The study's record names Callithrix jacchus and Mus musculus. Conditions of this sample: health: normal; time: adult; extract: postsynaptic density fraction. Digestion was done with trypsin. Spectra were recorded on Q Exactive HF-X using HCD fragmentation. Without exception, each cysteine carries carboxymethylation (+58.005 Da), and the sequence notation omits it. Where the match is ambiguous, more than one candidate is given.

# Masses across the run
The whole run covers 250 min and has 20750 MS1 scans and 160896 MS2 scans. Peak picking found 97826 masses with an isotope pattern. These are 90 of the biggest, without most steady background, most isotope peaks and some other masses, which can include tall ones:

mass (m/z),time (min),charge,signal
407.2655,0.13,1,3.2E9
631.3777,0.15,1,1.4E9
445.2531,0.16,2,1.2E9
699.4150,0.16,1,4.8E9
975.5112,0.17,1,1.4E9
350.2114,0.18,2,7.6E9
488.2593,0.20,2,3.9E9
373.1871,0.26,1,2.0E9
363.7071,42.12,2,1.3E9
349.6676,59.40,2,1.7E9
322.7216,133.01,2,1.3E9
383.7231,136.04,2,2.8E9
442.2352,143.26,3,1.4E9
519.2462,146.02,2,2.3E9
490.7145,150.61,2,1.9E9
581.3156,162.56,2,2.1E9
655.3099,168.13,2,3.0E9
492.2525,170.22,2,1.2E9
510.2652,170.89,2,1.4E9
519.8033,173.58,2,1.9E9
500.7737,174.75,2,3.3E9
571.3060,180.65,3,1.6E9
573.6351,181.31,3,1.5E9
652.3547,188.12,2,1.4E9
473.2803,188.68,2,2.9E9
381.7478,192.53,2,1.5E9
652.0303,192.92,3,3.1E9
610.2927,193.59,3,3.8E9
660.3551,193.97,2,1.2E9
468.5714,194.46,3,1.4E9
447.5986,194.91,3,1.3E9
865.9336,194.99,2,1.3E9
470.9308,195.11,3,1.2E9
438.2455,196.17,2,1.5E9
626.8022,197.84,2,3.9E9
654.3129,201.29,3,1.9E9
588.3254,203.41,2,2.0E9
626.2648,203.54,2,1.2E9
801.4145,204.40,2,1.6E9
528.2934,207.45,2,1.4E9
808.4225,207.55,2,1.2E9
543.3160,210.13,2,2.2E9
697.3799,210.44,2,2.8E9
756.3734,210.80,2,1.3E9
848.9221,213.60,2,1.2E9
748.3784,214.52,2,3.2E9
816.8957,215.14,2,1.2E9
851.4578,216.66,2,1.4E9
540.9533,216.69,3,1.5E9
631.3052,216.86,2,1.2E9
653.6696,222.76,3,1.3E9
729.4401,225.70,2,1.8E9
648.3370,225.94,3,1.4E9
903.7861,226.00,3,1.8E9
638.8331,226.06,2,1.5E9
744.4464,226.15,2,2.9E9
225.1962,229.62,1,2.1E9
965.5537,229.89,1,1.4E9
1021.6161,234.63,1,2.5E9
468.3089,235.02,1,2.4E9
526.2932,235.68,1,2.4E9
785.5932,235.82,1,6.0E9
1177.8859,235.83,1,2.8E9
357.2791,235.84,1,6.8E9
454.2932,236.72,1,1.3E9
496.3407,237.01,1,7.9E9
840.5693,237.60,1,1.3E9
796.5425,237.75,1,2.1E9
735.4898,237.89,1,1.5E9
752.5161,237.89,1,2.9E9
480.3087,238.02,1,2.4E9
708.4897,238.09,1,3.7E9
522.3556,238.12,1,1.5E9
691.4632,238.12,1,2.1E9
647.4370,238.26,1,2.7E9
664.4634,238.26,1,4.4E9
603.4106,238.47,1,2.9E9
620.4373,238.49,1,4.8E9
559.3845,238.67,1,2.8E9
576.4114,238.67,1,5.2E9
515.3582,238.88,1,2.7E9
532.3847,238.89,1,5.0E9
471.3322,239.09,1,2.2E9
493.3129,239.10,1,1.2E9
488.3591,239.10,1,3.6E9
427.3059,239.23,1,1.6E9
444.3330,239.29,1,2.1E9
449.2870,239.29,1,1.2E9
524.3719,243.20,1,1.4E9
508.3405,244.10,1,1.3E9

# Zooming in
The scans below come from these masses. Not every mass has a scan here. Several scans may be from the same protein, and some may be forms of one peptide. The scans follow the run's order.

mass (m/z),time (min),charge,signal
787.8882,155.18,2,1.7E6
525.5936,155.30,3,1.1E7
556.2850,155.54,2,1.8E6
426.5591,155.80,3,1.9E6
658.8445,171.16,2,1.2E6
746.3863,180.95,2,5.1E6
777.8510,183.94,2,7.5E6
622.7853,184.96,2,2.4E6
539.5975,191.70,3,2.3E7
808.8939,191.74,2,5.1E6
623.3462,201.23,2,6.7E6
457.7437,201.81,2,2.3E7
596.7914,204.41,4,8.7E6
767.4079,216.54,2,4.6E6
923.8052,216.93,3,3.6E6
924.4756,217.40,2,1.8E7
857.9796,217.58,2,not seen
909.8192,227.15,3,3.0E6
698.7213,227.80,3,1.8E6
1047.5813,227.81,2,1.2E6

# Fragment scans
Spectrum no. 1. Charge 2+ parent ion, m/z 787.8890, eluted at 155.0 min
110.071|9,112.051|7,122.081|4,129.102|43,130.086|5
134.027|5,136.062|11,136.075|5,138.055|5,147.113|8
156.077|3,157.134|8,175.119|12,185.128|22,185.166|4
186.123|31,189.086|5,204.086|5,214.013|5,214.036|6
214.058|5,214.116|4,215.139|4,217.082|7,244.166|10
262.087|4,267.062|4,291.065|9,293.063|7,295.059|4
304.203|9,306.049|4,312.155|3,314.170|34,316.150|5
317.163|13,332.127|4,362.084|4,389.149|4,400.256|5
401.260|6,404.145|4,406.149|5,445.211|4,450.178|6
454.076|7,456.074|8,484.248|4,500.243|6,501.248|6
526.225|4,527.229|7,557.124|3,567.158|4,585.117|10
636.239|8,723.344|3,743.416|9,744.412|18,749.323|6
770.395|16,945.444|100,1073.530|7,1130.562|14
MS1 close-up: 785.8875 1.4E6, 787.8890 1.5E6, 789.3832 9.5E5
Proposed sequence: IAEMGKPVLGENCR
Chance of being right: 0.99
Alternatives: none found
Protein: Sodium/calcium exchanger 2 (SLC8A2, U3C5X0)
Peak annotations:
110.071|9 = n/a,112.051|7 = n/a,122.081|4 = n/a,129.102|43 = n/a,130.086|5 = n/a
134.027|5 = n/a,136.062|11 = n/a,136.075|5 = n/a,138.055|5 = n/a,147.113|8 = n/a
156.077|3 = n/a,157.134|8 = a2,175.119|12 = y1,185.128|22 = b2,185.166|4 = n/a
186.123|31 = n/a,189.086|5 = n/a,204.086|5 = n/a,214.013|5 = n/a,214.036|6 = n/a
214.058|5 = n/a,214.116|4 = n/a,215.139|4 = n/a,217.082|7 = n/a,244.166|10 = n/a
262.087|4 = n/a,267.062|4 = n/a,291.065|9 = n/a,293.063|7 = n/a,295.059|4 = n/a
304.203|9 = n/a,306.049|4 = n/a,312.155|3 = n/a,314.170|34 = b3,316.150|5 = n/a
317.163|13 = MGK internal,332.127|4 = AEM internal,362.084|4 = n/a,389.149|4 = AEMG internal,400.256|5 = n/a
401.260|6 = n/a,404.145|4 = n/a,406.149|5 = n/a,445.211|4 = b4,450.178|6 = y3
454.076|7 = n/a,456.074|8 = n/a,484.248|4 = n/a,500.243|6 = n/a,501.248|6 = n/a
526.225|4 = n/a,527.229|7 = n/a,557.124|3 = n/a,567.158|4 = n/a,585.117|10 = n/a
636.239|8 = y5,723.344|3 = n/a,743.416|9 = n/a,744.412|18 = n/a,749.323|6 = y6
770.395|16 = n/a,945.444|100 = y8,1073.530|7 = y9,1130.562|14 = y10

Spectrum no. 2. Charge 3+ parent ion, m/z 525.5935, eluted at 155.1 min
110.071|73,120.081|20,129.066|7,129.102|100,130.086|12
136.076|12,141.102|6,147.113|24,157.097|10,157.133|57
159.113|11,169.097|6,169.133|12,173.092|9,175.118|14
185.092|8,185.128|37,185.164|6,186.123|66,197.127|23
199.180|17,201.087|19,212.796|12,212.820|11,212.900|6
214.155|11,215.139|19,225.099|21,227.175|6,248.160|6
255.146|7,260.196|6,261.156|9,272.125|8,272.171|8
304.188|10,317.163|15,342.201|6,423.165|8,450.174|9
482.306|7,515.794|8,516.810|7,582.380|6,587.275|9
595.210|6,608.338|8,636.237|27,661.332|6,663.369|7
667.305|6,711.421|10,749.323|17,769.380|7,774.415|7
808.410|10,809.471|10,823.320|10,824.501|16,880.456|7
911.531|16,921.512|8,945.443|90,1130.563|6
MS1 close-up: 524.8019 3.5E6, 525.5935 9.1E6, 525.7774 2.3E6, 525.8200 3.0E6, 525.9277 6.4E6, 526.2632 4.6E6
The same neutral mass as scan 1, in a different charge state and at about the same time. Shared peaks include scan 1's b2, y1, y3, y5, y6, y8 and y10.
Proposed sequence: IAEMGKPVLGENCR
Chance of being right: 0.99
Alternatives: none found
Protein: Sodium/calcium exchanger 2 (SLC8A2, U3C5X0)
Peak annotations:
110.071|73 = n/a,120.081|20 = n/a,129.066|7 = n/a,129.102|100 = n/a,130.086|12 = n/a
136.076|12 = n/a,141.102|6 = n/a,147.113|24 = n/a,157.097|10 = n/a,157.133|57 = a2
159.113|11 = n/a,169.097|6 = n/a,169.133|12 = n/a,173.092|9 = n/a,175.118|14 = y1
185.092|8 = n/a,185.128|37 = b2,185.164|6 = n/a,186.123|66 = n/a,197.127|23 = n/a
199.180|17 = n/a,201.087|19 = n/a,212.796|12 = n/a,212.820|11 = n/a,212.900|6 = n/a
214.155|11 = n/a,215.139|19 = n/a,225.099|21 = n/a,227.175|6 = n/a,248.160|6 = n/a
255.146|7 = n/a,260.196|6 = n/a,261.156|9 = n/a,272.125|8 = n/a,272.171|8 = n/a
304.188|10 = n/a,317.163|15 = MGK internal,342.201|6 = n/a,423.165|8 = n/a,450.174|9 = y3
482.306|7 = n/a,515.794|8 = n/a,516.810|7 = n/a,582.380|6 = n/a,587.275|9 = n/a
595.210|6 = n/a,608.338|8 = n/a,636.237|27 = y5,661.332|6 = n/a,663.369|7 = n/a
667.305|6 = n/a,711.421|10 = n/a,749.323|17 = y6,769.380|7 = n/a,774.415|7 = n/a
808.410|10 = n/a,809.471|10 = n/a,823.320|10 = n/a,824.501|16 = n/a,880.456|7 = n/a
911.531|16 = n/a,921.512|8 = b9-H2O,945.443|90 = y8,1130.563|6 = y10

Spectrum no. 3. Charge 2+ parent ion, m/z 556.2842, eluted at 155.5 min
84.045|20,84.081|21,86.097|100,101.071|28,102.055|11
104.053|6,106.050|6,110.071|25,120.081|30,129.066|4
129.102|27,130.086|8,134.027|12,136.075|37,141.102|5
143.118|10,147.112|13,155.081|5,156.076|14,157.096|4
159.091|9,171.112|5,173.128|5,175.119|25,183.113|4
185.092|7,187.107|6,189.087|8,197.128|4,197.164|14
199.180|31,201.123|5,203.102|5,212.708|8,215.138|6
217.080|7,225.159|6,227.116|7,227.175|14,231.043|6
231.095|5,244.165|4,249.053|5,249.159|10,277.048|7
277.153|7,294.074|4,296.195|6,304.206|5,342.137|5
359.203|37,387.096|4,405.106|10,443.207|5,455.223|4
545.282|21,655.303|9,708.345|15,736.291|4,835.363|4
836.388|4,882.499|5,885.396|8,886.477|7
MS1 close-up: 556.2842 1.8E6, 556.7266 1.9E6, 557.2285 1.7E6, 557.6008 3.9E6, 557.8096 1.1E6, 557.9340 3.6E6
Proposed sequence: ILTEAEIDAH
Chance of being right: 0.80
Alternatives: none found
Protein: Proteasome subunit alpha type-6 (Psma6, Q9QUM9, Mus musculus), if the peptide is right
Peak annotations:
84.045|20 = imm E-H2O,84.081|21 = n/a,86.097|100 = imm L/I,101.071|28 = n/a,102.055|11 = imm E
104.053|6 = n/a,106.050|6 = n/a,110.071|25 = imm H,120.081|30 = n/a,129.066|4 = n/a
129.102|27 = n/a,130.086|8 = n/a,134.027|12 = n/a,136.075|37 = n/a,141.102|5 = n/a
143.118|10 = n/a,147.112|13 = n/a,155.081|5 = n/a,156.076|14 = y1,157.096|4 = n/a
159.091|9 = n/a,171.112|5 = n/a,173.128|5 = n/a,175.119|25 = n/a,183.113|4 = n/a
185.092|7 = n/a,187.107|6 = n/a,189.087|8 = n/a,197.128|4 = n/a,197.164|14 = n/a
199.180|31 = a2,201.123|5 = n/a,203.102|5 = n/a,212.708|8 = n/a,215.138|6 = n/a
217.080|7 = n/a,225.159|6 = n/a,227.116|7 = y2,227.175|14 = b2,231.043|6 = n/a
231.095|5 = n/a,244.165|4 = n/a,249.053|5 = n/a,249.159|10 = n/a,277.048|7 = n/a
277.153|7 = n/a,294.074|4 = n/a,296.195|6 = n/a,304.206|5 = n/a,342.137|5 = y3
359.203|37 = n/a,387.096|4 = n/a,405.106|10 = n/a,443.207|5 = y8++,455.223|4 = y4
545.282|21 = n/a,655.303|9 = y6,708.345|15 = n/a,736.291|4 = n/a,835.363|4 = n/a
836.388|4 = n/a,882.499|5 = n/a,885.396|8 = y8,886.477|7 = n/a

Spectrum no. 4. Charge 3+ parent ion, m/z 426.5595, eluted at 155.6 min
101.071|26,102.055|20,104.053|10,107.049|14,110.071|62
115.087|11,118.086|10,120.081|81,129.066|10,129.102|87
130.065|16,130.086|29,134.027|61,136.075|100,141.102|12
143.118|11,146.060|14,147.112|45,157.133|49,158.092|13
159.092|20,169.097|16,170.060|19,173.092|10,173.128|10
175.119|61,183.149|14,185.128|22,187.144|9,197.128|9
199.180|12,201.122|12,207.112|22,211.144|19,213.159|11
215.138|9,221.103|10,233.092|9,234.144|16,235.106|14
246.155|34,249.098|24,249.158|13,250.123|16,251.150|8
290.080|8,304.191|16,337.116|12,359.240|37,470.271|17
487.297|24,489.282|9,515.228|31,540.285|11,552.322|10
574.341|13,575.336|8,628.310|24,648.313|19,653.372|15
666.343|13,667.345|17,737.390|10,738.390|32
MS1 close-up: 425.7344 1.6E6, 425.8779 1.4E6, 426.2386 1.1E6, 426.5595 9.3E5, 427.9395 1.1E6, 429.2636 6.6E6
Proposed sequence: NYYALLHQQK
Chance of being right: 0.30
Alternatives: none found
Protein: Sodium/calcium exchanger 2 (SLC8A2, U3C5X0), if the peptide is right
Peak annotations:
101.071|26 = imm Q,102.055|20 = n/a,104.053|10 = n/a,107.049|14 = n/a,110.071|62 = imm H
115.087|11 = n/a,118.086|10 = n/a,120.081|81 = n/a,129.066|10 = n/a,129.102|87 = y1-H2O
130.065|16 = n/a,130.086|29 = y1-NH3,134.027|61 = n/a,136.075|100 = imm Y,141.102|12 = n/a
143.118|11 = n/a,146.060|14 = n/a,147.112|45 = y1,157.133|49 = n/a,158.092|13 = n/a
159.092|20 = n/a,169.097|16 = n/a,170.060|19 = n/a,173.092|10 = n/a,173.128|10 = n/a
175.119|61 = n/a,183.149|14 = n/a,185.128|22 = n/a,187.144|9 = n/a,197.128|9 = n/a
199.180|12 = n/a,201.122|12 = n/a,207.112|22 = n/a,211.144|19 = n/a,213.159|11 = n/a
215.138|9 = n/a,221.103|10 = n/a,233.092|9 = n/a,234.144|16 = n/a,235.106|14 = n/a
246.155|34 = n/a,249.098|24 = n/a,249.158|13 = n/a,250.123|16 = a2,251.150|8 = n/a
290.080|8 = n/a,304.191|16 = n/a,337.116|12 = n/a,359.240|37 = n/a,470.271|17 = n/a
487.297|24 = n/a,489.282|9 = n/a,515.228|31 = n/a,540.285|11 = y4,552.322|10 = n/a
574.341|13 = n/a,575.336|8 = n/a,628.310|24 = n/a,648.313|19 = n/a,653.372|15 = y5
666.343|13 = n/a,667.345|17 = n/a,737.390|10 = n/a,738.390|32 = b6

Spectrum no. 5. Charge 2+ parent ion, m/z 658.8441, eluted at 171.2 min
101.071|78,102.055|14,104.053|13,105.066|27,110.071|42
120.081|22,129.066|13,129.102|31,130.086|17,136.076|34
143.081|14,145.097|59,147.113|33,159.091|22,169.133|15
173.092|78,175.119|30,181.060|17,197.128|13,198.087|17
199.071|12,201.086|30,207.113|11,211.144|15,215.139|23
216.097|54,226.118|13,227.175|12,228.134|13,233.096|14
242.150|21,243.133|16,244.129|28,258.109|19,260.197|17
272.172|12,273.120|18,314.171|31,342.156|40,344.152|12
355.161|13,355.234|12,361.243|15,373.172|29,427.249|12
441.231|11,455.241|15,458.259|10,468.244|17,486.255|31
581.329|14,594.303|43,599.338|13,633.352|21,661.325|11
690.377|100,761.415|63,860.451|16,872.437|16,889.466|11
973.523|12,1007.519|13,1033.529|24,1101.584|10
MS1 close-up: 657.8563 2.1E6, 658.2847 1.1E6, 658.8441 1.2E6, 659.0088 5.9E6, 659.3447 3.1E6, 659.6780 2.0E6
Proposed sequence: SQQLDSLQEIR
Chance of being right: 0.70
Alternatives: none found
Protein: Rab GTPase-binding effector protein 1 (RABEP1, A0A8I3WFC4), if the peptide is right
Peak annotations:
101.071|78 = imm Q,102.055|14 = imm E,104.053|13 = n/a,105.066|27 = n/a,110.071|42 = n/a
120.081|22 = n/a,129.066|13 = n/a,129.102|31 = n/a,130.086|17 = n/a,136.076|34 = n/a
143.081|14 = n/a,145.097|59 = n/a,147.113|33 = n/a,159.091|22 = n/a,169.133|15 = n/a
173.092|78 = n/a,175.119|30 = y1,181.060|17 = n/a,197.128|13 = n/a,198.087|17 = b2-H2O
199.071|12 = b2-NH3,201.086|30 = n/a,207.113|11 = n/a,211.144|15 = n/a,215.139|23 = n/a
216.097|54 = b2,226.118|13 = n/a,227.175|12 = n/a,228.134|13 = n/a,233.096|14 = n/a
242.150|21 = n/a,243.133|16 = n/a,244.129|28 = n/a,258.109|19 = n/a,260.197|17 = n/a
272.172|12 = n/a,273.120|18 = n/a,314.171|31 = n/a,342.156|40 = n/a,344.152|12 = b3
355.161|13 = n/a,355.234|12 = n/a,361.243|15 = n/a,373.172|29 = n/a,427.249|12 = n/a
441.231|11 = n/a,455.241|15 = n/a,458.259|10 = n/a,468.244|17 = n/a,486.255|31 = n/a
581.329|14 = n/a,594.303|43 = n/a,599.338|13 = n/a,633.352|21 = n/a,661.325|11 = n/a
690.377|100 = n/a,761.415|63 = n/a,860.451|16 = y7,872.437|16 = n/a,889.466|11 = n/a
973.523|12 = y8,1007.519|13 = n/a,1033.529|24 = n/a,1101.584|10 = y9
Probably co-isolated: TAAELLQSQGSQAGGSQTLK (3+), giving 147.11 [y1], 173.09 [b2], 244.13 [b3], 260.20 [y2], 361.24 [y3], 373.17 [b4], 486.26 [b5], 599.34 [b6], 633.35 [y6], 690.38 [y7], 761.42 [y8], 889.47 [y9], 1033.53 [y11]

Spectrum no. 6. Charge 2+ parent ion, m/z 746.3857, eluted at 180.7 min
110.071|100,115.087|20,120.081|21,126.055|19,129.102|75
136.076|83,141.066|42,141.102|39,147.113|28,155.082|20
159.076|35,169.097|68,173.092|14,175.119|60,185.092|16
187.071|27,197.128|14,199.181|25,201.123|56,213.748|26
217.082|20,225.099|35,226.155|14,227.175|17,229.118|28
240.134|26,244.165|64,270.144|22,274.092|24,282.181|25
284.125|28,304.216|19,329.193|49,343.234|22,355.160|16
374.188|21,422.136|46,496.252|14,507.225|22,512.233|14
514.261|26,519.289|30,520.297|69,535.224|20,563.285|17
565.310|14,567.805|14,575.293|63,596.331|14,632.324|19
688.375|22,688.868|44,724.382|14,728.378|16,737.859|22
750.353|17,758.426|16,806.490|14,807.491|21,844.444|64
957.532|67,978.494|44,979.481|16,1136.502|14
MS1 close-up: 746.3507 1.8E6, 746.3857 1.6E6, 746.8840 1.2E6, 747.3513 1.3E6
Proposed sequence: CPYIIGTTNQPVK
Chance of being right: 0.85
Alternatives: CPYIIGTTNQVPK, probability 0.05
Protein: Neuron navigator 1 (NAV1, A0A2R8M6J2)
Peak annotations, assuming the first:
110.071|100 = n/a,115.087|20 = n/a,120.081|21 = n/a,126.055|19 = n/a,129.102|75 = y1-H2O
136.076|83 = imm Y,141.066|42 = n/a,141.102|39 = n/a,147.113|28 = y1,155.082|20 = n/a
159.076|35 = n/a,169.097|68 = n/a,173.092|14 = n/a,175.119|60 = n/a,185.092|16 = n/a
187.071|27 = n/a,197.128|14 = n/a,199.181|25 = n/a,201.123|56 = n/a,213.748|26 = n/a
217.082|20 = n/a,225.099|35 = n/a,226.155|14 = n/a,227.175|17 = n/a,229.118|28 = n/a
240.134|26 = n/a,244.165|64 = n/a,270.144|22 = n/a,274.092|24 = n/a,282.181|25 = n/a
284.125|28 = n/a,304.216|19 = n/a,329.193|49 = n/a,343.234|22 = y3,355.160|16 = n/a
374.188|21 = n/a,422.136|46 = b3,496.252|14 = n/a,507.225|22 = a4,512.233|14 = n/a
514.261|26 = n/a,519.289|30 = n/a,520.297|69 = n/a,535.224|20 = b4,563.285|17 = n/a
565.310|14 = n/a,567.805|14 = n/a,575.293|63 = n/a,596.331|14 = n/a,632.324|19 = n/a
688.375|22 = n/a,688.868|44 = n/a,724.382|14 = n/a,728.378|16 = n/a,737.859|22 = precursor-NH3++
750.353|17 = n/a,758.426|16 = n/a,806.490|14 = n/a,807.491|21 = n/a,844.444|64 = y8
957.532|67 = y9,978.494|44 = n/a,979.481|16 = n/a,1136.502|14 = n/a

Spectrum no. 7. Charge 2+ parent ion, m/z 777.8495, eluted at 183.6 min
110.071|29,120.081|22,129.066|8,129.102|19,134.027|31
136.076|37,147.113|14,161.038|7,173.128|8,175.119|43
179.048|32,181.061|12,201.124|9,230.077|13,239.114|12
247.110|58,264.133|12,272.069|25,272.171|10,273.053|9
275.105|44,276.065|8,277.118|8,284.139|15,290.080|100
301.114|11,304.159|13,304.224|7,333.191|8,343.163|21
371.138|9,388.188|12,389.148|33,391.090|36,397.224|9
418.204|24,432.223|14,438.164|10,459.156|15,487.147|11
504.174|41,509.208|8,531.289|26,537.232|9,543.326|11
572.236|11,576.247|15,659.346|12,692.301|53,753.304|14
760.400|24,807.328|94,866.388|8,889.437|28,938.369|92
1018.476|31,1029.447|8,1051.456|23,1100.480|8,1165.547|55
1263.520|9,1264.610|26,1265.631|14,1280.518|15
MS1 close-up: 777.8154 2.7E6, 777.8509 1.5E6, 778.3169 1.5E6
Proposed sequence: CQVFEETQIGGER with an M+1 precursor
Chance of being right: 0.90
Alternatives: none found
Protein: T-complex protein 1 subunit eta (CCT7, F6TEX0)
Peak annotations:
110.071|29 = n/a,120.081|22 = imm F,129.066|8 = n/a,129.102|19 = n/a,134.027|31 = a1
136.076|37 = n/a,147.113|14 = n/a,161.038|7 = n/a,173.128|8 = n/a,175.119|43 = y1
179.048|32 = n/a,181.061|12 = n/a,201.124|9 = n/a,230.077|13 = n/a,239.114|12 = n/a
247.110|58 = n/a,264.133|12 = n/a,272.069|25 = b2-H2O,272.171|10 = n/a,273.053|9 = b2-NH3
275.105|44 = n/a,276.065|8 = n/a,277.118|8 = n/a,284.139|15 = n/a,290.080|100 = b2
301.114|11 = n/a,304.159|13 = y2,304.224|7 = n/a,333.191|8 = n/a,343.163|21 = n/a
371.138|9 = b3-H2O,388.188|12 = n/a,389.148|33 = b3,391.090|36 = n/a,397.224|9 = n/a
418.204|24 = y4,432.223|14 = n/a,438.164|10 = n/a,459.156|15 = n/a,487.147|11 = n/a
504.174|41 = n/a,509.208|8 = n/a,531.289|26 = y5,537.232|9 = n/a,543.326|11 = n/a
572.236|11 = n/a,576.247|15 = n/a,659.346|12 = y6,692.301|53 = n/a,753.304|14 = n/a
760.400|24 = y7,807.328|94 = n/a,866.388|8 = n/a,889.437|28 = y8,938.369|92 = n/a
1018.476|31 = y9,1029.447|8 = n/a,1051.456|23 = n/a,1100.480|8 = n/a,1165.547|55 = y10
1263.520|9 = n/a,1264.610|26 = y11,1265.631|14 = n/a,1280.518|15 = n/a

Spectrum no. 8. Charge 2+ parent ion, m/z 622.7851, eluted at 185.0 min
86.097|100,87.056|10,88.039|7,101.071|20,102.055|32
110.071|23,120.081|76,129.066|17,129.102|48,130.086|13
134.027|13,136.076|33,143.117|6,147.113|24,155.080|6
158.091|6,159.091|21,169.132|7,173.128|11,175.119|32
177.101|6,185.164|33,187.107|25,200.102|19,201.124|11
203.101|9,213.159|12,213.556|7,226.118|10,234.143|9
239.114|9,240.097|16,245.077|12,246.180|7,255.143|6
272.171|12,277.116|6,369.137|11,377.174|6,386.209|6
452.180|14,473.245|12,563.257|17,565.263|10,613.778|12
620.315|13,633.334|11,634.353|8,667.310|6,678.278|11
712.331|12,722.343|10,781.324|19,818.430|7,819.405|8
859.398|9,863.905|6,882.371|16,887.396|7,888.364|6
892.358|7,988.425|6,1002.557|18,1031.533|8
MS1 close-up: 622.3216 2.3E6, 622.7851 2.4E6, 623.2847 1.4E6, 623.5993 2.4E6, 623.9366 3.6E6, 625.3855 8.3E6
Proposed sequence: QQEFFLGCSK
Chance of being right: 0.99
Alternatives: none found
Protein: Neuron navigator 1 (NAV1, A0A2R8M6J2)
Peak annotations:
86.097|100 = imm L/I,87.056|10 = n/a,88.039|7 = n/a,101.071|20 = a1,102.055|32 = imm E
110.071|23 = n/a,120.081|76 = imm F,129.066|17 = n/a,129.102|48 = y1-H2O,130.086|13 = y1-NH3
134.027|13 = n/a,136.076|33 = n/a,143.117|6 = n/a,147.113|24 = y1,155.080|6 = n/a
158.091|6 = n/a,159.091|21 = n/a,169.132|7 = n/a,173.128|11 = n/a,175.119|32 = n/a
177.101|6 = n/a,185.164|33 = n/a,187.107|25 = n/a,200.102|19 = n/a,201.124|11 = n/a
203.101|9 = n/a,213.159|12 = n/a,213.556|7 = n/a,226.118|10 = n/a,234.143|9 = y2
239.114|9 = b2-H2O,240.097|16 = b2-NH3,245.077|12 = n/a,246.180|7 = n/a,255.143|6 = n/a
272.171|12 = n/a,277.116|6 = n/a,369.137|11 = b3-NH3,377.174|6 = n/a,386.209|6 = n/a
452.180|14 = y4,473.245|12 = n/a,563.257|17 = n/a,565.263|10 = y5,613.778|12 = precursor-H2O++
620.315|13 = n/a,633.334|11 = n/a,634.353|8 = n/a,667.310|6 = n/a,678.278|11 = n/a
712.331|12 = y6,722.343|10 = n/a,781.324|19 = n/a,818.430|7 = n/a,819.405|8 = n/a
859.398|9 = y7,863.905|6 = n/a,882.371|16 = n/a,887.396|7 = n/a,888.364|6 = n/a
892.358|7 = n/a,988.425|6 = n/a,1002.557|18 = n/a,1031.533|8 = n/a

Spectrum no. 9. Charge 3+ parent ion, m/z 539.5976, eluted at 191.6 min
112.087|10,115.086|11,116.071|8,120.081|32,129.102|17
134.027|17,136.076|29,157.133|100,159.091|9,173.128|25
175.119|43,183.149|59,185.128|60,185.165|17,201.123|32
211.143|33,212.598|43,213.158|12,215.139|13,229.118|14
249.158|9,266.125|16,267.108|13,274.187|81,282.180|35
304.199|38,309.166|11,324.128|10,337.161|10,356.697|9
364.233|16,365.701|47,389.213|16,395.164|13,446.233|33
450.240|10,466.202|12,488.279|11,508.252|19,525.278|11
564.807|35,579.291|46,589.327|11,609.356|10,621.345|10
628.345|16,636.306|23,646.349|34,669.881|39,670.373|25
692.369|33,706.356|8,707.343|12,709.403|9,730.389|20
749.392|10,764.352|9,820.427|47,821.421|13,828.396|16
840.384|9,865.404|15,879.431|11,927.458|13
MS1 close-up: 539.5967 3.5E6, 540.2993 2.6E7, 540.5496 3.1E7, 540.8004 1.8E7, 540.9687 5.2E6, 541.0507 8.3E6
Proposed sequence: LLHVSECMGTVDVR
Chance of being right: 0.99
Alternatives: none found
Protein: Sodium/calcium exchanger 2 (SLC8A2, U3C5X0)
Peak annotations:
112.087|10 = imm R-NH3,115.086|11 = n/a,116.071|8 = n/a,120.081|32 = n/a,129.102|17 = n/a
134.027|17 = n/a,136.076|29 = n/a,157.133|100 = n/a,159.091|9 = n/a,173.128|25 = n/a
175.119|43 = y1,183.149|59 = n/a,185.128|60 = n/a,185.165|17 = n/a,201.123|32 = n/a
211.143|33 = n/a,212.598|43 = n/a,213.158|12 = n/a,215.139|13 = n/a,229.118|14 = n/a
249.158|9 = n/a,266.125|16 = n/a,267.108|13 = n/a,274.187|81 = y2,282.180|35 = n/a
304.199|38 = n/a,309.166|11 = n/a,324.128|10 = n/a,337.161|10 = n/a,356.697|9 = n/a
364.233|16 = b3,365.701|47 = n/a,389.213|16 = y3,395.164|13 = n/a,446.233|33 = n/a
450.240|10 = n/a,466.202|12 = n/a,488.279|11 = y4,508.252|19 = n/a,525.278|11 = n/a
564.807|35 = n/a,579.291|46 = n/a,589.327|11 = y5,609.356|10 = n/a,621.345|10 = n/a
628.345|16 = y6-H2O,636.306|23 = n/a,646.349|34 = y6,669.881|39 = n/a,670.373|25 = n/a
692.369|33 = n/a,706.356|8 = n/a,707.343|12 = n/a,709.403|9 = n/a,730.389|20 = n/a
749.392|10 = n/a,764.352|9 = n/a,820.427|47 = n/a,821.421|13 = n/a,828.396|16 = n/a
840.384|9 = b7,865.404|15 = n/a,879.431|11 = n/a,927.458|13 = n/a
Probably co-isolated: LAAGHELQPLAIVDQRPSSR (4+), giving 185.13 [b2], 446.23 [y4], 450.24 [b5], 692.37 [b7], 730.39 [y6], 820.43 [b8]

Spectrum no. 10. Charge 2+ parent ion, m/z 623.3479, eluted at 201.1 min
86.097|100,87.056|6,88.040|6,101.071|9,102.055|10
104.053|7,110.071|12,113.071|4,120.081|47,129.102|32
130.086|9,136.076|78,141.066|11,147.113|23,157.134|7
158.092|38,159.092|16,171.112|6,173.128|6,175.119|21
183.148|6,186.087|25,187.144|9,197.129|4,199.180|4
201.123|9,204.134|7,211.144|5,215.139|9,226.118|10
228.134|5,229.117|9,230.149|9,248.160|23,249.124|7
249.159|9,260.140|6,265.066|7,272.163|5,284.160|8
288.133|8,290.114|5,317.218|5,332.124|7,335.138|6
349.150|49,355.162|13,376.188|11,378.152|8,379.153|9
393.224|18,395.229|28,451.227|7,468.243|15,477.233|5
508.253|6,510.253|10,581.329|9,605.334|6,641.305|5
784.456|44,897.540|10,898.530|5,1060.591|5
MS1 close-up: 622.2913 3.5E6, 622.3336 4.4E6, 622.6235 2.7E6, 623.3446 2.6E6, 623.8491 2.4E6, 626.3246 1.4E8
Proposed sequence: NAYLPQELLGK
Chance of being right: 0.99
Alternatives: none found
Protein: Small ribosomal subunit protein mS29 (DAP3, F7G6R9)
Peak annotations:
86.097|100 = imm L/I,87.056|6 = a1,88.040|6 = n/a,101.071|9 = imm Q,102.055|10 = imm E
104.053|7 = n/a,110.071|12 = n/a,113.071|4 = n/a,120.081|47 = n/a,129.102|32 = y1-H2O
130.086|9 = y1-NH3,136.076|78 = imm Y,141.066|11 = n/a,147.113|23 = y1,157.134|7 = n/a
158.092|38 = a2,159.092|16 = n/a,171.112|6 = LG internal,173.128|6 = n/a,175.119|21 = n/a
183.148|6 = LP-CO internal,186.087|25 = b2,187.144|9 = n/a,197.129|4 = n/a,199.180|4 = n/a
201.123|9 = n/a,204.134|7 = y2,211.144|5 = LP internal,215.139|9 = n/a,226.118|10 = PQ internal
228.134|5 = n/a,229.117|9 = n/a,230.149|9 = n/a,248.160|23 = n/a,249.124|7 = n/a
249.159|9 = n/a,260.140|6 = n/a,265.066|7 = n/a,272.163|5 = n/a,284.160|8 = n/a
288.133|8 = n/a,290.114|5 = n/a,317.218|5 = y3,332.124|7 = b3-NH3,335.138|6 = n/a
349.150|49 = b3,355.162|13 = PQE internal,376.188|11 = n/a,378.152|8 = n/a,379.153|9 = n/a
393.224|18 = n/a,395.229|28 = n/a,451.227|7 = n/a,468.243|15 = LPQE internal,477.233|5 = n/a
508.253|6 = n/a,510.253|10 = n/a,581.329|9 = PQELL internal,605.334|6 = n/a,641.305|5 = n/a
784.456|44 = y7,897.540|10 = y8,898.530|5 = n/a,1060.591|5 = n/a

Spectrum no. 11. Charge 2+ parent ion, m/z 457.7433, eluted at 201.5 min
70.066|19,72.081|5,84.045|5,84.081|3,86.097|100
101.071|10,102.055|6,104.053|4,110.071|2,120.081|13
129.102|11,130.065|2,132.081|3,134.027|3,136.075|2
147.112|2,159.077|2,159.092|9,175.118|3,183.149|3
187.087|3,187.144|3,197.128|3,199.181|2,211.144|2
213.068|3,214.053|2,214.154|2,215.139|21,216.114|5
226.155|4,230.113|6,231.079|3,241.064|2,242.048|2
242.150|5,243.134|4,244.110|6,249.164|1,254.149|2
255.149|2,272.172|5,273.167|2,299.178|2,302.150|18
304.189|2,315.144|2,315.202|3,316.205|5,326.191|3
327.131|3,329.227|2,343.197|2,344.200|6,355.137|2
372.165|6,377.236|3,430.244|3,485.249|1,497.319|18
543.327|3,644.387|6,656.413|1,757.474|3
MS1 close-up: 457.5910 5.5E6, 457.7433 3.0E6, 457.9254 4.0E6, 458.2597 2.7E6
Proposed sequence: PLCLSPAR
Chance of being right: 0.85
Alternatives: none found
Protein: Ets transcription factor Spi-B (O35905, Mus musculus)
Peak annotations:
70.066|19 = imm P,72.081|5 = n/a,84.045|5 = n/a,84.081|3 = n/a,86.097|100 = imm L/I
101.071|10 = n/a,102.055|6 = n/a,104.053|4 = n/a,110.071|2 = n/a,120.081|13 = n/a
129.102|11 = n/a,130.065|2 = n/a,132.081|3 = n/a,134.027|3 = n/a,136.075|2 = n/a
147.112|2 = n/a,159.077|2 = n/a,159.092|9 = n/a,175.118|3 = y1,183.149|3 = a2
187.087|3 = n/a,187.144|3 = n/a,197.128|3 = n/a,199.181|2 = n/a,211.144|2 = b2
213.068|3 = n/a,214.053|2 = n/a,214.154|2 = n/a,215.139|21 = n/a,216.114|5 = n/a
226.155|4 = n/a,230.113|6 = n/a,231.079|3 = n/a,241.064|2 = n/a,242.048|2 = n/a
242.150|5 = n/a,243.134|4 = n/a,244.110|6 = n/a,249.164|1 = n/a,254.149|2 = n/a
255.149|2 = n/a,272.172|5 = y5++,273.167|2 = n/a,299.178|2 = n/a,302.150|18 = n/a
304.189|2 = n/a,315.144|2 = n/a,315.202|3 = n/a,316.205|5 = n/a,326.191|3 = y3-NH3
327.131|3 = n/a,329.227|2 = n/a,343.197|2 = n/a,344.200|6 = n/a,355.137|2 = n/a
372.165|6 = b3,377.236|3 = n/a,430.244|3 = y4,485.249|1 = b4,497.319|18 = n/a
543.327|3 = y5,644.387|6 = n/a,656.413|1 = n/a,757.474|3 = n/a

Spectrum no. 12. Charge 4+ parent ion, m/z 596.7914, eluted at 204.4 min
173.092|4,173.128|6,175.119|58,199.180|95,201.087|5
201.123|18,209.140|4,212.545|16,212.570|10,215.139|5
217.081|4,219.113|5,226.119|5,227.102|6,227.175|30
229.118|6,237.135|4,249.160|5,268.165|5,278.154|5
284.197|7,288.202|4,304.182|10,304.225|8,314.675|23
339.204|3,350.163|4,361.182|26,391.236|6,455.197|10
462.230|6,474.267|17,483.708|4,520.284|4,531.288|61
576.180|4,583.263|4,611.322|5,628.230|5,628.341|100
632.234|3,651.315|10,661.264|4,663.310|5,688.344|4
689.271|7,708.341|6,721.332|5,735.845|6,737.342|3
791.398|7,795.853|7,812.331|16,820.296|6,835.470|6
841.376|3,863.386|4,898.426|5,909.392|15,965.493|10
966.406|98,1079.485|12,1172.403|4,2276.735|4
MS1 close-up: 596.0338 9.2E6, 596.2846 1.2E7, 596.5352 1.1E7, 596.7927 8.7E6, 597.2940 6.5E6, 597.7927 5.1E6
Proposed sequence: unidentified

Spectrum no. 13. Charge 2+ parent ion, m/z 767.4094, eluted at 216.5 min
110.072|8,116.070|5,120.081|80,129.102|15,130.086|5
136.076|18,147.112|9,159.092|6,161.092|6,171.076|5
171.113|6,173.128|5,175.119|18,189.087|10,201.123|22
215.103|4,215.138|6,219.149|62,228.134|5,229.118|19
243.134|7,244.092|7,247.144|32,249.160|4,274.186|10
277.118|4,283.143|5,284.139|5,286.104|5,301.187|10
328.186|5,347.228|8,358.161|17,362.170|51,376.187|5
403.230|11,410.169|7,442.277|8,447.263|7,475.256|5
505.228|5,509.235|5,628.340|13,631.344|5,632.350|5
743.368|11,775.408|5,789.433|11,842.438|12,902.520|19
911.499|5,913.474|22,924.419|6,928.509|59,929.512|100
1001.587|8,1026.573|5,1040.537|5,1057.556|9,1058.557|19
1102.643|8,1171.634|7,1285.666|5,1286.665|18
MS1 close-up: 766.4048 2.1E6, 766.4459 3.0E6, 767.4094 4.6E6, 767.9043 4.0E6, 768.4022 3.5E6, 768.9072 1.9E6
Proposed sequence: STDQTVLEELASIK
Chance of being right: 0.90
Alternatives: none found
Protein: Ran-binding protein 9 (Ranbp9, P69566, Mus musculus)
Peak annotations:
110.072|8 = n/a,116.070|5 = n/a,120.081|80 = n/a,129.102|15 = y1-H2O,130.086|5 = y1-NH3
136.076|18 = n/a,147.112|9 = y1,159.092|6 = n/a,161.092|6 = a2,171.076|5 = b2-H2O
171.113|6 = n/a,173.128|5 = n/a,175.119|18 = n/a,189.087|10 = b2,201.123|22 = n/a
215.103|4 = n/a,215.138|6 = n/a,219.149|62 = n/a,228.134|5 = n/a,229.118|19 = n/a
243.134|7 = n/a,244.092|7 = n/a,247.144|32 = n/a,249.160|4 = n/a,274.186|10 = n/a
277.118|4 = n/a,283.143|5 = n/a,284.139|5 = n/a,286.104|5 = b3-H2O,301.187|10 = n/a
328.186|5 = n/a,347.228|8 = y3,358.161|17 = n/a,362.170|51 = n/a,376.187|5 = n/a
403.230|11 = n/a,410.169|7 = n/a,442.277|8 = n/a,447.263|7 = n/a,475.256|5 = n/a
505.228|5 = n/a,509.235|5 = n/a,628.340|13 = n/a,631.344|5 = n/a,632.350|5 = n/a
743.368|11 = n/a,775.408|5 = n/a,789.433|11 = y7,842.438|12 = n/a,902.520|19 = y8
911.499|5 = n/a,913.474|22 = n/a,924.419|6 = n/a,928.509|59 = n/a,929.512|100 = n/a
1001.587|8 = y9,1026.573|5 = n/a,1040.537|5 = n/a,1057.556|9 = n/a,1058.557|19 = n/a
1102.643|8 = y10,1171.634|7 = n/a,1285.666|5 = n/a,1286.665|18 = n/a

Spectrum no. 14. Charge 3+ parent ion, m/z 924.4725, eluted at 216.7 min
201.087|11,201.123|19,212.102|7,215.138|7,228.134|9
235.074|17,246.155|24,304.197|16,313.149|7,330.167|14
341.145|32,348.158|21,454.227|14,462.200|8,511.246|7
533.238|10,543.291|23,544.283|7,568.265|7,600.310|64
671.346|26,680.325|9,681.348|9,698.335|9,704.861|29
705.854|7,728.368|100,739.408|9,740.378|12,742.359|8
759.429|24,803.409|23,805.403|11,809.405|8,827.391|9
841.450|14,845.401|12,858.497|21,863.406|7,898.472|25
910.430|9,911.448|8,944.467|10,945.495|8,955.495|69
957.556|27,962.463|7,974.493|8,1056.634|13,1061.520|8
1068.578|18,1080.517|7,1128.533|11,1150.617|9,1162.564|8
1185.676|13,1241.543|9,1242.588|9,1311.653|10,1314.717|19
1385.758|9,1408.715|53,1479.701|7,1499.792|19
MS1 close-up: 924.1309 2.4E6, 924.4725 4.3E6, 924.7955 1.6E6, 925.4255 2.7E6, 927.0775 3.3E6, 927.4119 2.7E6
Proposed sequence: SIELDGTFVGAAEAPGGELGGLGAGPAEAR with an M+2 precursor
Chance of being right: 0.90
Alternatives: none found
Protein: Sodium/calcium exchanger 2 (SLC8A2, U3C5X0)
Peak annotations:
201.087|11 = AE internal,201.123|19 = b2,212.102|7 = PGG internal,215.138|7 = n/a,228.134|9 = VGA internal
235.074|17 = n/a,246.155|24 = y2,304.197|16 = n/a,313.149|7 = n/a,330.167|14 = b3
341.145|32 = PGGE internal,348.158|21 = n/a,454.227|14 = PGGEL internal,462.200|8 = n/a,511.246|7 = n/a
533.238|10 = n/a,543.291|23 = y5,544.283|7 = n/a,568.265|7 = n/a,600.310|64 = y6
671.346|26 = y7,680.325|9 = n/a,681.348|9 = n/a,698.335|9 = b7-H2O,704.861|29 = y16++
705.854|7 = n/a,728.368|100 = y8,739.408|9 = n/a,740.378|12 = y17++,742.359|8 = n/a
759.429|24 = n/a,803.409|23 = n/a,805.403|11 = n/a,809.405|8 = n/a,827.391|9 = n/a
841.450|14 = y9,845.401|12 = b8-H2O,858.497|21 = n/a,863.406|7 = b8,898.472|25 = y10
910.430|9 = n/a,911.448|8 = n/a,944.467|10 = b9-H2O,945.495|8 = n/a,955.495|69 = y11
957.556|27 = n/a,962.463|7 = n/a,974.493|8 = n/a,1056.634|13 = n/a,1061.520|8 = n/a
1068.578|18 = y12,1080.517|7 = n/a,1128.533|11 = n/a,1150.617|9 = n/a,1162.564|8 = n/a
1185.676|13 = n/a,1241.543|9 = n/a,1242.588|9 = n/a,1311.653|10 = y15,1314.717|19 = n/a
1385.758|9 = n/a,1408.715|53 = y16,1479.701|7 = n/a,1499.792|19 = n/a

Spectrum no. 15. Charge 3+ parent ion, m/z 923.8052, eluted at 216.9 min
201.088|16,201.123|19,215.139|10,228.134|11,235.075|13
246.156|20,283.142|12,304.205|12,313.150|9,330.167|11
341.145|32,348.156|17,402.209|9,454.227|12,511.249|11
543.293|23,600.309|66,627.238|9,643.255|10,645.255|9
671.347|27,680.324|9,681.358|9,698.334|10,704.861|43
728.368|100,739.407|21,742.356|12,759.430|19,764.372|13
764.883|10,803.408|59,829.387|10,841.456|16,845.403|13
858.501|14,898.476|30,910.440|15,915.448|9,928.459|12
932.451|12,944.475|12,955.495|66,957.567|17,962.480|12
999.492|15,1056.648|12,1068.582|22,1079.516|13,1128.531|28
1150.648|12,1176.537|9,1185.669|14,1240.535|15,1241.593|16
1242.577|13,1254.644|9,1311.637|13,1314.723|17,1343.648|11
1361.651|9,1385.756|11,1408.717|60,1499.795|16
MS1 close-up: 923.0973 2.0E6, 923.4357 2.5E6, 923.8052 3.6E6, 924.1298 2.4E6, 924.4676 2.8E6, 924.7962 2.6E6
Proposed sequence: SIELDGTFVGAAEAPGGELGGLGAGPAEAR
Chance of being right: 0.90
Alternatives: none found
Protein: Sodium/calcium exchanger 2 (SLC8A2, U3C5X0)
Peak annotations:
201.088|16 = AE internal,201.123|19 = b2,215.139|10 = n/a,228.134|11 = VGA internal,235.075|13 = n/a
246.156|20 = y2,283.142|12 = APGG internal,304.205|12 = n/a,313.150|9 = n/a,330.167|11 = b3
341.145|32 = PGGE internal,348.156|17 = n/a,402.209|9 = n/a,454.227|12 = PGGEL internal,511.249|11 = PGGELG internal
543.293|23 = y5,600.309|66 = y6,627.238|9 = n/a,643.255|10 = n/a,645.255|9 = n/a
671.347|27 = y7,680.324|9 = n/a,681.358|9 = n/a,698.334|10 = b7-H2O,704.861|43 = y16++
728.368|100 = y8,739.407|21 = n/a,742.356|12 = n/a,759.430|19 = n/a,764.372|13 = n/a
764.883|10 = n/a,803.408|59 = n/a,829.387|10 = n/a,841.456|16 = y9,845.403|13 = b8-H2O
858.501|14 = n/a,898.476|30 = y10,910.440|15 = n/a,915.448|9 = n/a,928.459|12 = n/a
932.451|12 = n/a,944.475|12 = b9-H2O,955.495|66 = y11,957.567|17 = n/a,962.480|12 = b9
999.492|15 = n/a,1056.648|12 = n/a,1068.582|22 = y12,1079.516|13 = n/a,1128.531|28 = n/a
1150.648|12 = n/a,1176.537|9 = n/a,1185.669|14 = n/a,1240.535|15 = n/a,1241.593|16 = n/a
1242.577|13 = n/a,1254.644|9 = y14,1311.637|13 = n/a,1314.723|17 = n/a,1343.648|11 = b14-H2O
1361.651|9 = b14,1385.756|11 = n/a,1408.717|60 = y16,1499.795|16 = n/a

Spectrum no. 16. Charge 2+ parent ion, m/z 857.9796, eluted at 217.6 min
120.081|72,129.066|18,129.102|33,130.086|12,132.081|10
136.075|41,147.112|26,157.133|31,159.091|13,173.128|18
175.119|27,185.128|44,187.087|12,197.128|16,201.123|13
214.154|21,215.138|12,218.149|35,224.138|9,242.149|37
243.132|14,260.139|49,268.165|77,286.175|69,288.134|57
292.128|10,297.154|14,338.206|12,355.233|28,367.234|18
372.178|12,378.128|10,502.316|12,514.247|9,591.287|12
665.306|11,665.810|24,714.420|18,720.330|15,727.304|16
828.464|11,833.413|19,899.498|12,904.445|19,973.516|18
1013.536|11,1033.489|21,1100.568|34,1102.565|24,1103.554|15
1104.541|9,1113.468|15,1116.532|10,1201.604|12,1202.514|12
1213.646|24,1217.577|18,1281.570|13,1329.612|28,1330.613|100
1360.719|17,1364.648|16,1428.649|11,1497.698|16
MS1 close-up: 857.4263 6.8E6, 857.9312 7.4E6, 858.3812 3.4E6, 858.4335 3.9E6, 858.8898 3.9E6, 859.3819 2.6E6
Proposed sequence: QLLFLSNANPSLLER
Chance of being right: 0.99
Alternatives: none found
Protein: Small ribosomal subunit protein mS29 (DAP3, F7G6R9)
Peak annotations:
120.081|72 = imm F,129.066|18 = n/a,129.102|33 = n/a,130.086|12 = n/a,132.081|10 = n/a
136.075|41 = n/a,147.112|26 = n/a,157.133|31 = n/a,159.091|13 = n/a,173.128|18 = n/a
175.119|27 = y1,185.128|44 = n/a,187.087|12 = n/a,197.128|16 = n/a,201.123|13 = n/a
214.154|21 = a2,215.138|12 = n/a,218.149|35 = n/a,224.138|9 = b2-H2O,242.149|37 = b2
243.132|14 = n/a,260.139|49 = n/a,268.165|77 = n/a,286.175|69 = n/a,288.134|57 = n/a
292.128|10 = n/a,297.154|14 = n/a,338.206|12 = b3-NH3,355.233|28 = b3,367.234|18 = n/a
372.178|12 = n/a,378.128|10 = n/a,502.316|12 = n/a,514.247|9 = n/a,591.287|12 = n/a
665.306|11 = n/a,665.810|24 = n/a,714.420|18 = y6,720.330|15 = n/a,727.304|16 = n/a
828.464|11 = y7,833.413|19 = n/a,899.498|12 = y8,904.445|19 = n/a,973.516|18 = n/a
1013.536|11 = y9,1033.489|21 = n/a,1100.568|34 = y10,1102.565|24 = n/a,1103.554|15 = n/a
1104.541|9 = n/a,1113.468|15 = n/a,1116.532|10 = n/a,1201.604|12 = n/a,1202.514|12 = n/a
1213.646|24 = y11,1217.577|18 = n/a,1281.570|13 = n/a,1329.612|28 = n/a,1330.613|100 = n/a
1360.719|17 = y12,1364.648|16 = n/a,1428.649|11 = n/a,1497.698|16 = n/a

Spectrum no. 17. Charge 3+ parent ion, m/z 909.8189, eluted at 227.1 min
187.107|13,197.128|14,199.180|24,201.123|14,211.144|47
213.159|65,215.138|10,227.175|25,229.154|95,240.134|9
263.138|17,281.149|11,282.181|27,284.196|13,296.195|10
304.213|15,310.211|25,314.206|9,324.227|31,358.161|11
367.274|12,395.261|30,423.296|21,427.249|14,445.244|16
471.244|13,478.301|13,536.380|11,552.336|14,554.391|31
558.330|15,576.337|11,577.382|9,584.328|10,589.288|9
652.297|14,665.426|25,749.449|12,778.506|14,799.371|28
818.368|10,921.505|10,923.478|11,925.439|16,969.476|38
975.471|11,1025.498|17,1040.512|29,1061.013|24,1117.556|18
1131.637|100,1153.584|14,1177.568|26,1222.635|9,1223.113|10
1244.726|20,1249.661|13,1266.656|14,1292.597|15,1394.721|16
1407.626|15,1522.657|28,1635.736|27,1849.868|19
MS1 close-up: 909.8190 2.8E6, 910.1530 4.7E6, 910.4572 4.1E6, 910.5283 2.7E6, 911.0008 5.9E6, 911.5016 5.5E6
Proposed sequence: LVAPLLATVTILDDDHAGIFSFQDR
Chance of being right: 0.99
Alternatives: none found
Protein: Sodium/calcium exchanger 2 (SLC8A2, U3C5X0)
Peak annotations:
187.107|13 = n/a,197.128|14 = n/a,199.180|24 = n/a,201.123|14 = n/a,211.144|47 = n/a
213.159|65 = b2,215.138|10 = n/a,227.175|25 = n/a,229.154|95 = n/a,240.134|9 = n/a
263.138|17 = n/a,281.149|11 = n/a,282.181|27 = APL internal,284.196|13 = b3,296.195|10 = VTI-H2O internal
304.213|15 = n/a,310.211|25 = n/a,314.206|9 = VTI internal,324.227|31 = PLL internal,358.161|11 = n/a
367.274|12 = n/a,395.261|30 = APLL internal,423.296|21 = n/a,427.249|14 = n/a,445.244|16 = n/a
471.244|13 = n/a,478.301|13 = n/a,536.380|11 = n/a,552.336|14 = n/a,554.391|31 = n/a
558.330|15 = n/a,576.337|11 = n/a,577.382|9 = n/a,584.328|10 = n/a,589.288|9 = y10++
652.297|14 = y5,665.426|25 = n/a,749.449|12 = n/a,778.506|14 = n/a,799.371|28 = y6
818.368|10 = y14++,921.505|10 = n/a,923.478|11 = n/a,925.439|16 = y16++,969.476|38 = y8
975.471|11 = n/a,1025.498|17 = y18++,1040.512|29 = y9,1061.013|24 = y19++,1117.556|18 = y20++
1131.637|100 = n/a,1153.584|14 = n/a,1177.568|26 = y10,1222.635|9 = n/a,1223.113|10 = n/a
1244.726|20 = n/a,1249.661|13 = n/a,1266.656|14 = n/a,1292.597|15 = y11,1394.721|16 = n/a
1407.626|15 = y12,1522.657|28 = y13,1635.736|27 = y14,1849.868|19 = y16

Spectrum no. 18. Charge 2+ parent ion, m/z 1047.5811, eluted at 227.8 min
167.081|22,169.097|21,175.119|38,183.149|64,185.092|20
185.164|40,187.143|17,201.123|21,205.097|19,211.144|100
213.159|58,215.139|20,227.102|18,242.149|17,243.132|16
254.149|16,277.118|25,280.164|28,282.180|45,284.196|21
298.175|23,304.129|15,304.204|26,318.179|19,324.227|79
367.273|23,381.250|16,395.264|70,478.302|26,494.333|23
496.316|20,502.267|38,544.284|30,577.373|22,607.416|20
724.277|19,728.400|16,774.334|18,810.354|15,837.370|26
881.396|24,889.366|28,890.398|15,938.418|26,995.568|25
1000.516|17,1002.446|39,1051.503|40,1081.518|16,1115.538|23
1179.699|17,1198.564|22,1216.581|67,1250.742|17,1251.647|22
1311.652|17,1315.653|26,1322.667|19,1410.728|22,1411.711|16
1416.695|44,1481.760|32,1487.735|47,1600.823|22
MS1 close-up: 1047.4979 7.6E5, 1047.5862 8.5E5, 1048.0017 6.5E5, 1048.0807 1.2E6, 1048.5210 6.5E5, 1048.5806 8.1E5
Compared with scan 17, the neutral mass is about 633.29 Da lighter. Recurring here: scan 17's b2 and b3. Shifted by that mass: scan 17's y10 to 544.28 (y5 here), y12 to 774.33 (y7 here), y13 to 889.37 (y8 here), y14 to 1002.45 (y9 here), y16 to 1216.58 (y11 here).
Proposed sequence: LVAPLLATVTILDDDHAGIF
Chance of being right: 0.99
Alternatives: none found
Protein: Sodium/calcium exchanger 2 (SLC8A2, U3C5X0)
Peak annotations:
167.081|22 = n/a,169.097|21 = n/a,175.119|38 = n/a,183.149|64 = n/a,185.092|20 = n/a
185.164|40 = a2,187.143|17 = n/a,201.123|21 = n/a,205.097|19 = n/a,211.144|100 = n/a
213.159|58 = b2,215.139|20 = n/a,227.102|18 = n/a,242.149|17 = AGI internal,243.132|16 = n/a
254.149|16 = n/a,277.118|25 = n/a,280.164|28 = n/a,282.180|45 = APL internal,284.196|21 = b3
298.175|23 = n/a,304.129|15 = n/a,304.204|26 = n/a,318.179|19 = y3-H2O,324.227|79 = PLL internal
367.273|23 = n/a,381.250|16 = b4,395.264|70 = APLL internal,478.302|26 = n/a,494.333|23 = b5
496.316|20 = n/a,502.267|38 = n/a,544.284|30 = y5,577.373|22 = n/a,607.416|20 = b6
724.277|19 = n/a,728.400|16 = n/a,774.334|18 = y7,810.354|15 = n/a,837.370|26 = n/a
881.396|24 = n/a,889.366|28 = y8,890.398|15 = n/a,938.418|26 = n/a,995.568|25 = n/a
1000.516|17 = n/a,1002.446|39 = y9,1051.503|40 = n/a,1081.518|16 = n/a,1115.538|23 = y10
1179.699|17 = n/a,1198.564|22 = y11-H2O,1216.581|67 = y11,1250.742|17 = n/a,1251.647|22 = n/a
1311.652|17 = n/a,1315.653|26 = y12,1322.667|19 = n/a,1410.728|22 = n/a,1411.711|16 = n/a
1416.695|44 = y13,1481.760|32 = n/a,1487.735|47 = y14,1600.823|22 = y15

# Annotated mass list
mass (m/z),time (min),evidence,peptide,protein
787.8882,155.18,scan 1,IAEMGKPVLGENCR,SLC8A2
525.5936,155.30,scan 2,IAEMGKPVLGENCR,SLC8A2
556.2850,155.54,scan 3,ILTEAEIDAH (uncertain),"Psma6, if the peptide is right"
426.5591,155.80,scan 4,NYYALLHQQK (only a guess),"SLC8A2, if the peptide is right"
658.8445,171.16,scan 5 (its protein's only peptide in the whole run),SQQLDSLQEIR (uncertain),"RABEP1, if the peptide is right (rests on one peptide)"
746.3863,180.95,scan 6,CPYIIGTTNQPVK,NAV1
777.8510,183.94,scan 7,CQVFEETQIGGER with an M+1 precursor,CCT7
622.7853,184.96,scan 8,QQEFFLGCSK,NAV1
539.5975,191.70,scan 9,LLHVSECMGTVDVR,SLC8A2
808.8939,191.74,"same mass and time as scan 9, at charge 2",LLHVSECMGTVDVR,SLC8A2
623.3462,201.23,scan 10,NAYLPQELLGK,DAP3
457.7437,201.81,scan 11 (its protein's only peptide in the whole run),PLCLSPAR,Ets transcription factor Spi-B (O35905) (rests on one peptide)
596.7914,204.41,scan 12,not assigned,-
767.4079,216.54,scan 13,STDQTVLEELASIK,Ranbp9
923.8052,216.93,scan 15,SIELDGTFVGAAEAPGGELGGLGAGPAEAR,SLC8A2
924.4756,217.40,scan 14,SIELDGTFVGAAEAPGGELGGLGAGPAEAR with an M+2 precursor,SLC8A2
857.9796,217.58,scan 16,QLLFLSNANPSLLER,DAP3
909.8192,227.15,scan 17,LVAPLLATVTILDDDHAGIFSFQDR,SLC8A2
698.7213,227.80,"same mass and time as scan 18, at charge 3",LVAPLLATVTILDDDHAGIF,SLC8A2
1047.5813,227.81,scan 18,LVAPLLATVTILDDDHAGIF,SLC8A2

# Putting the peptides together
- Scans 1, 2, 9, 14, 15, 17 and 18: 5 peptides of Sodium/calcium exchanger 2 (SLC8A2, U3C5X0). These scans cover residues 279-308, 508-546 and 647-660 of its 923 residues. Scan 4 may belong here too.
- Scans 6 and 8: 2 peptides of Neuron navigator 1 (NAV1, A0A2R8M6J2). These scans cover residues 1451-1460 and 1663-1675 of its 1889 residues.
- Scans 10 and 16: 2 peptides of Small ribosomal subunit protein mS29 (DAP3, F7G6R9). These scans cover residues 321-331 and 379-393 of its 398 residues.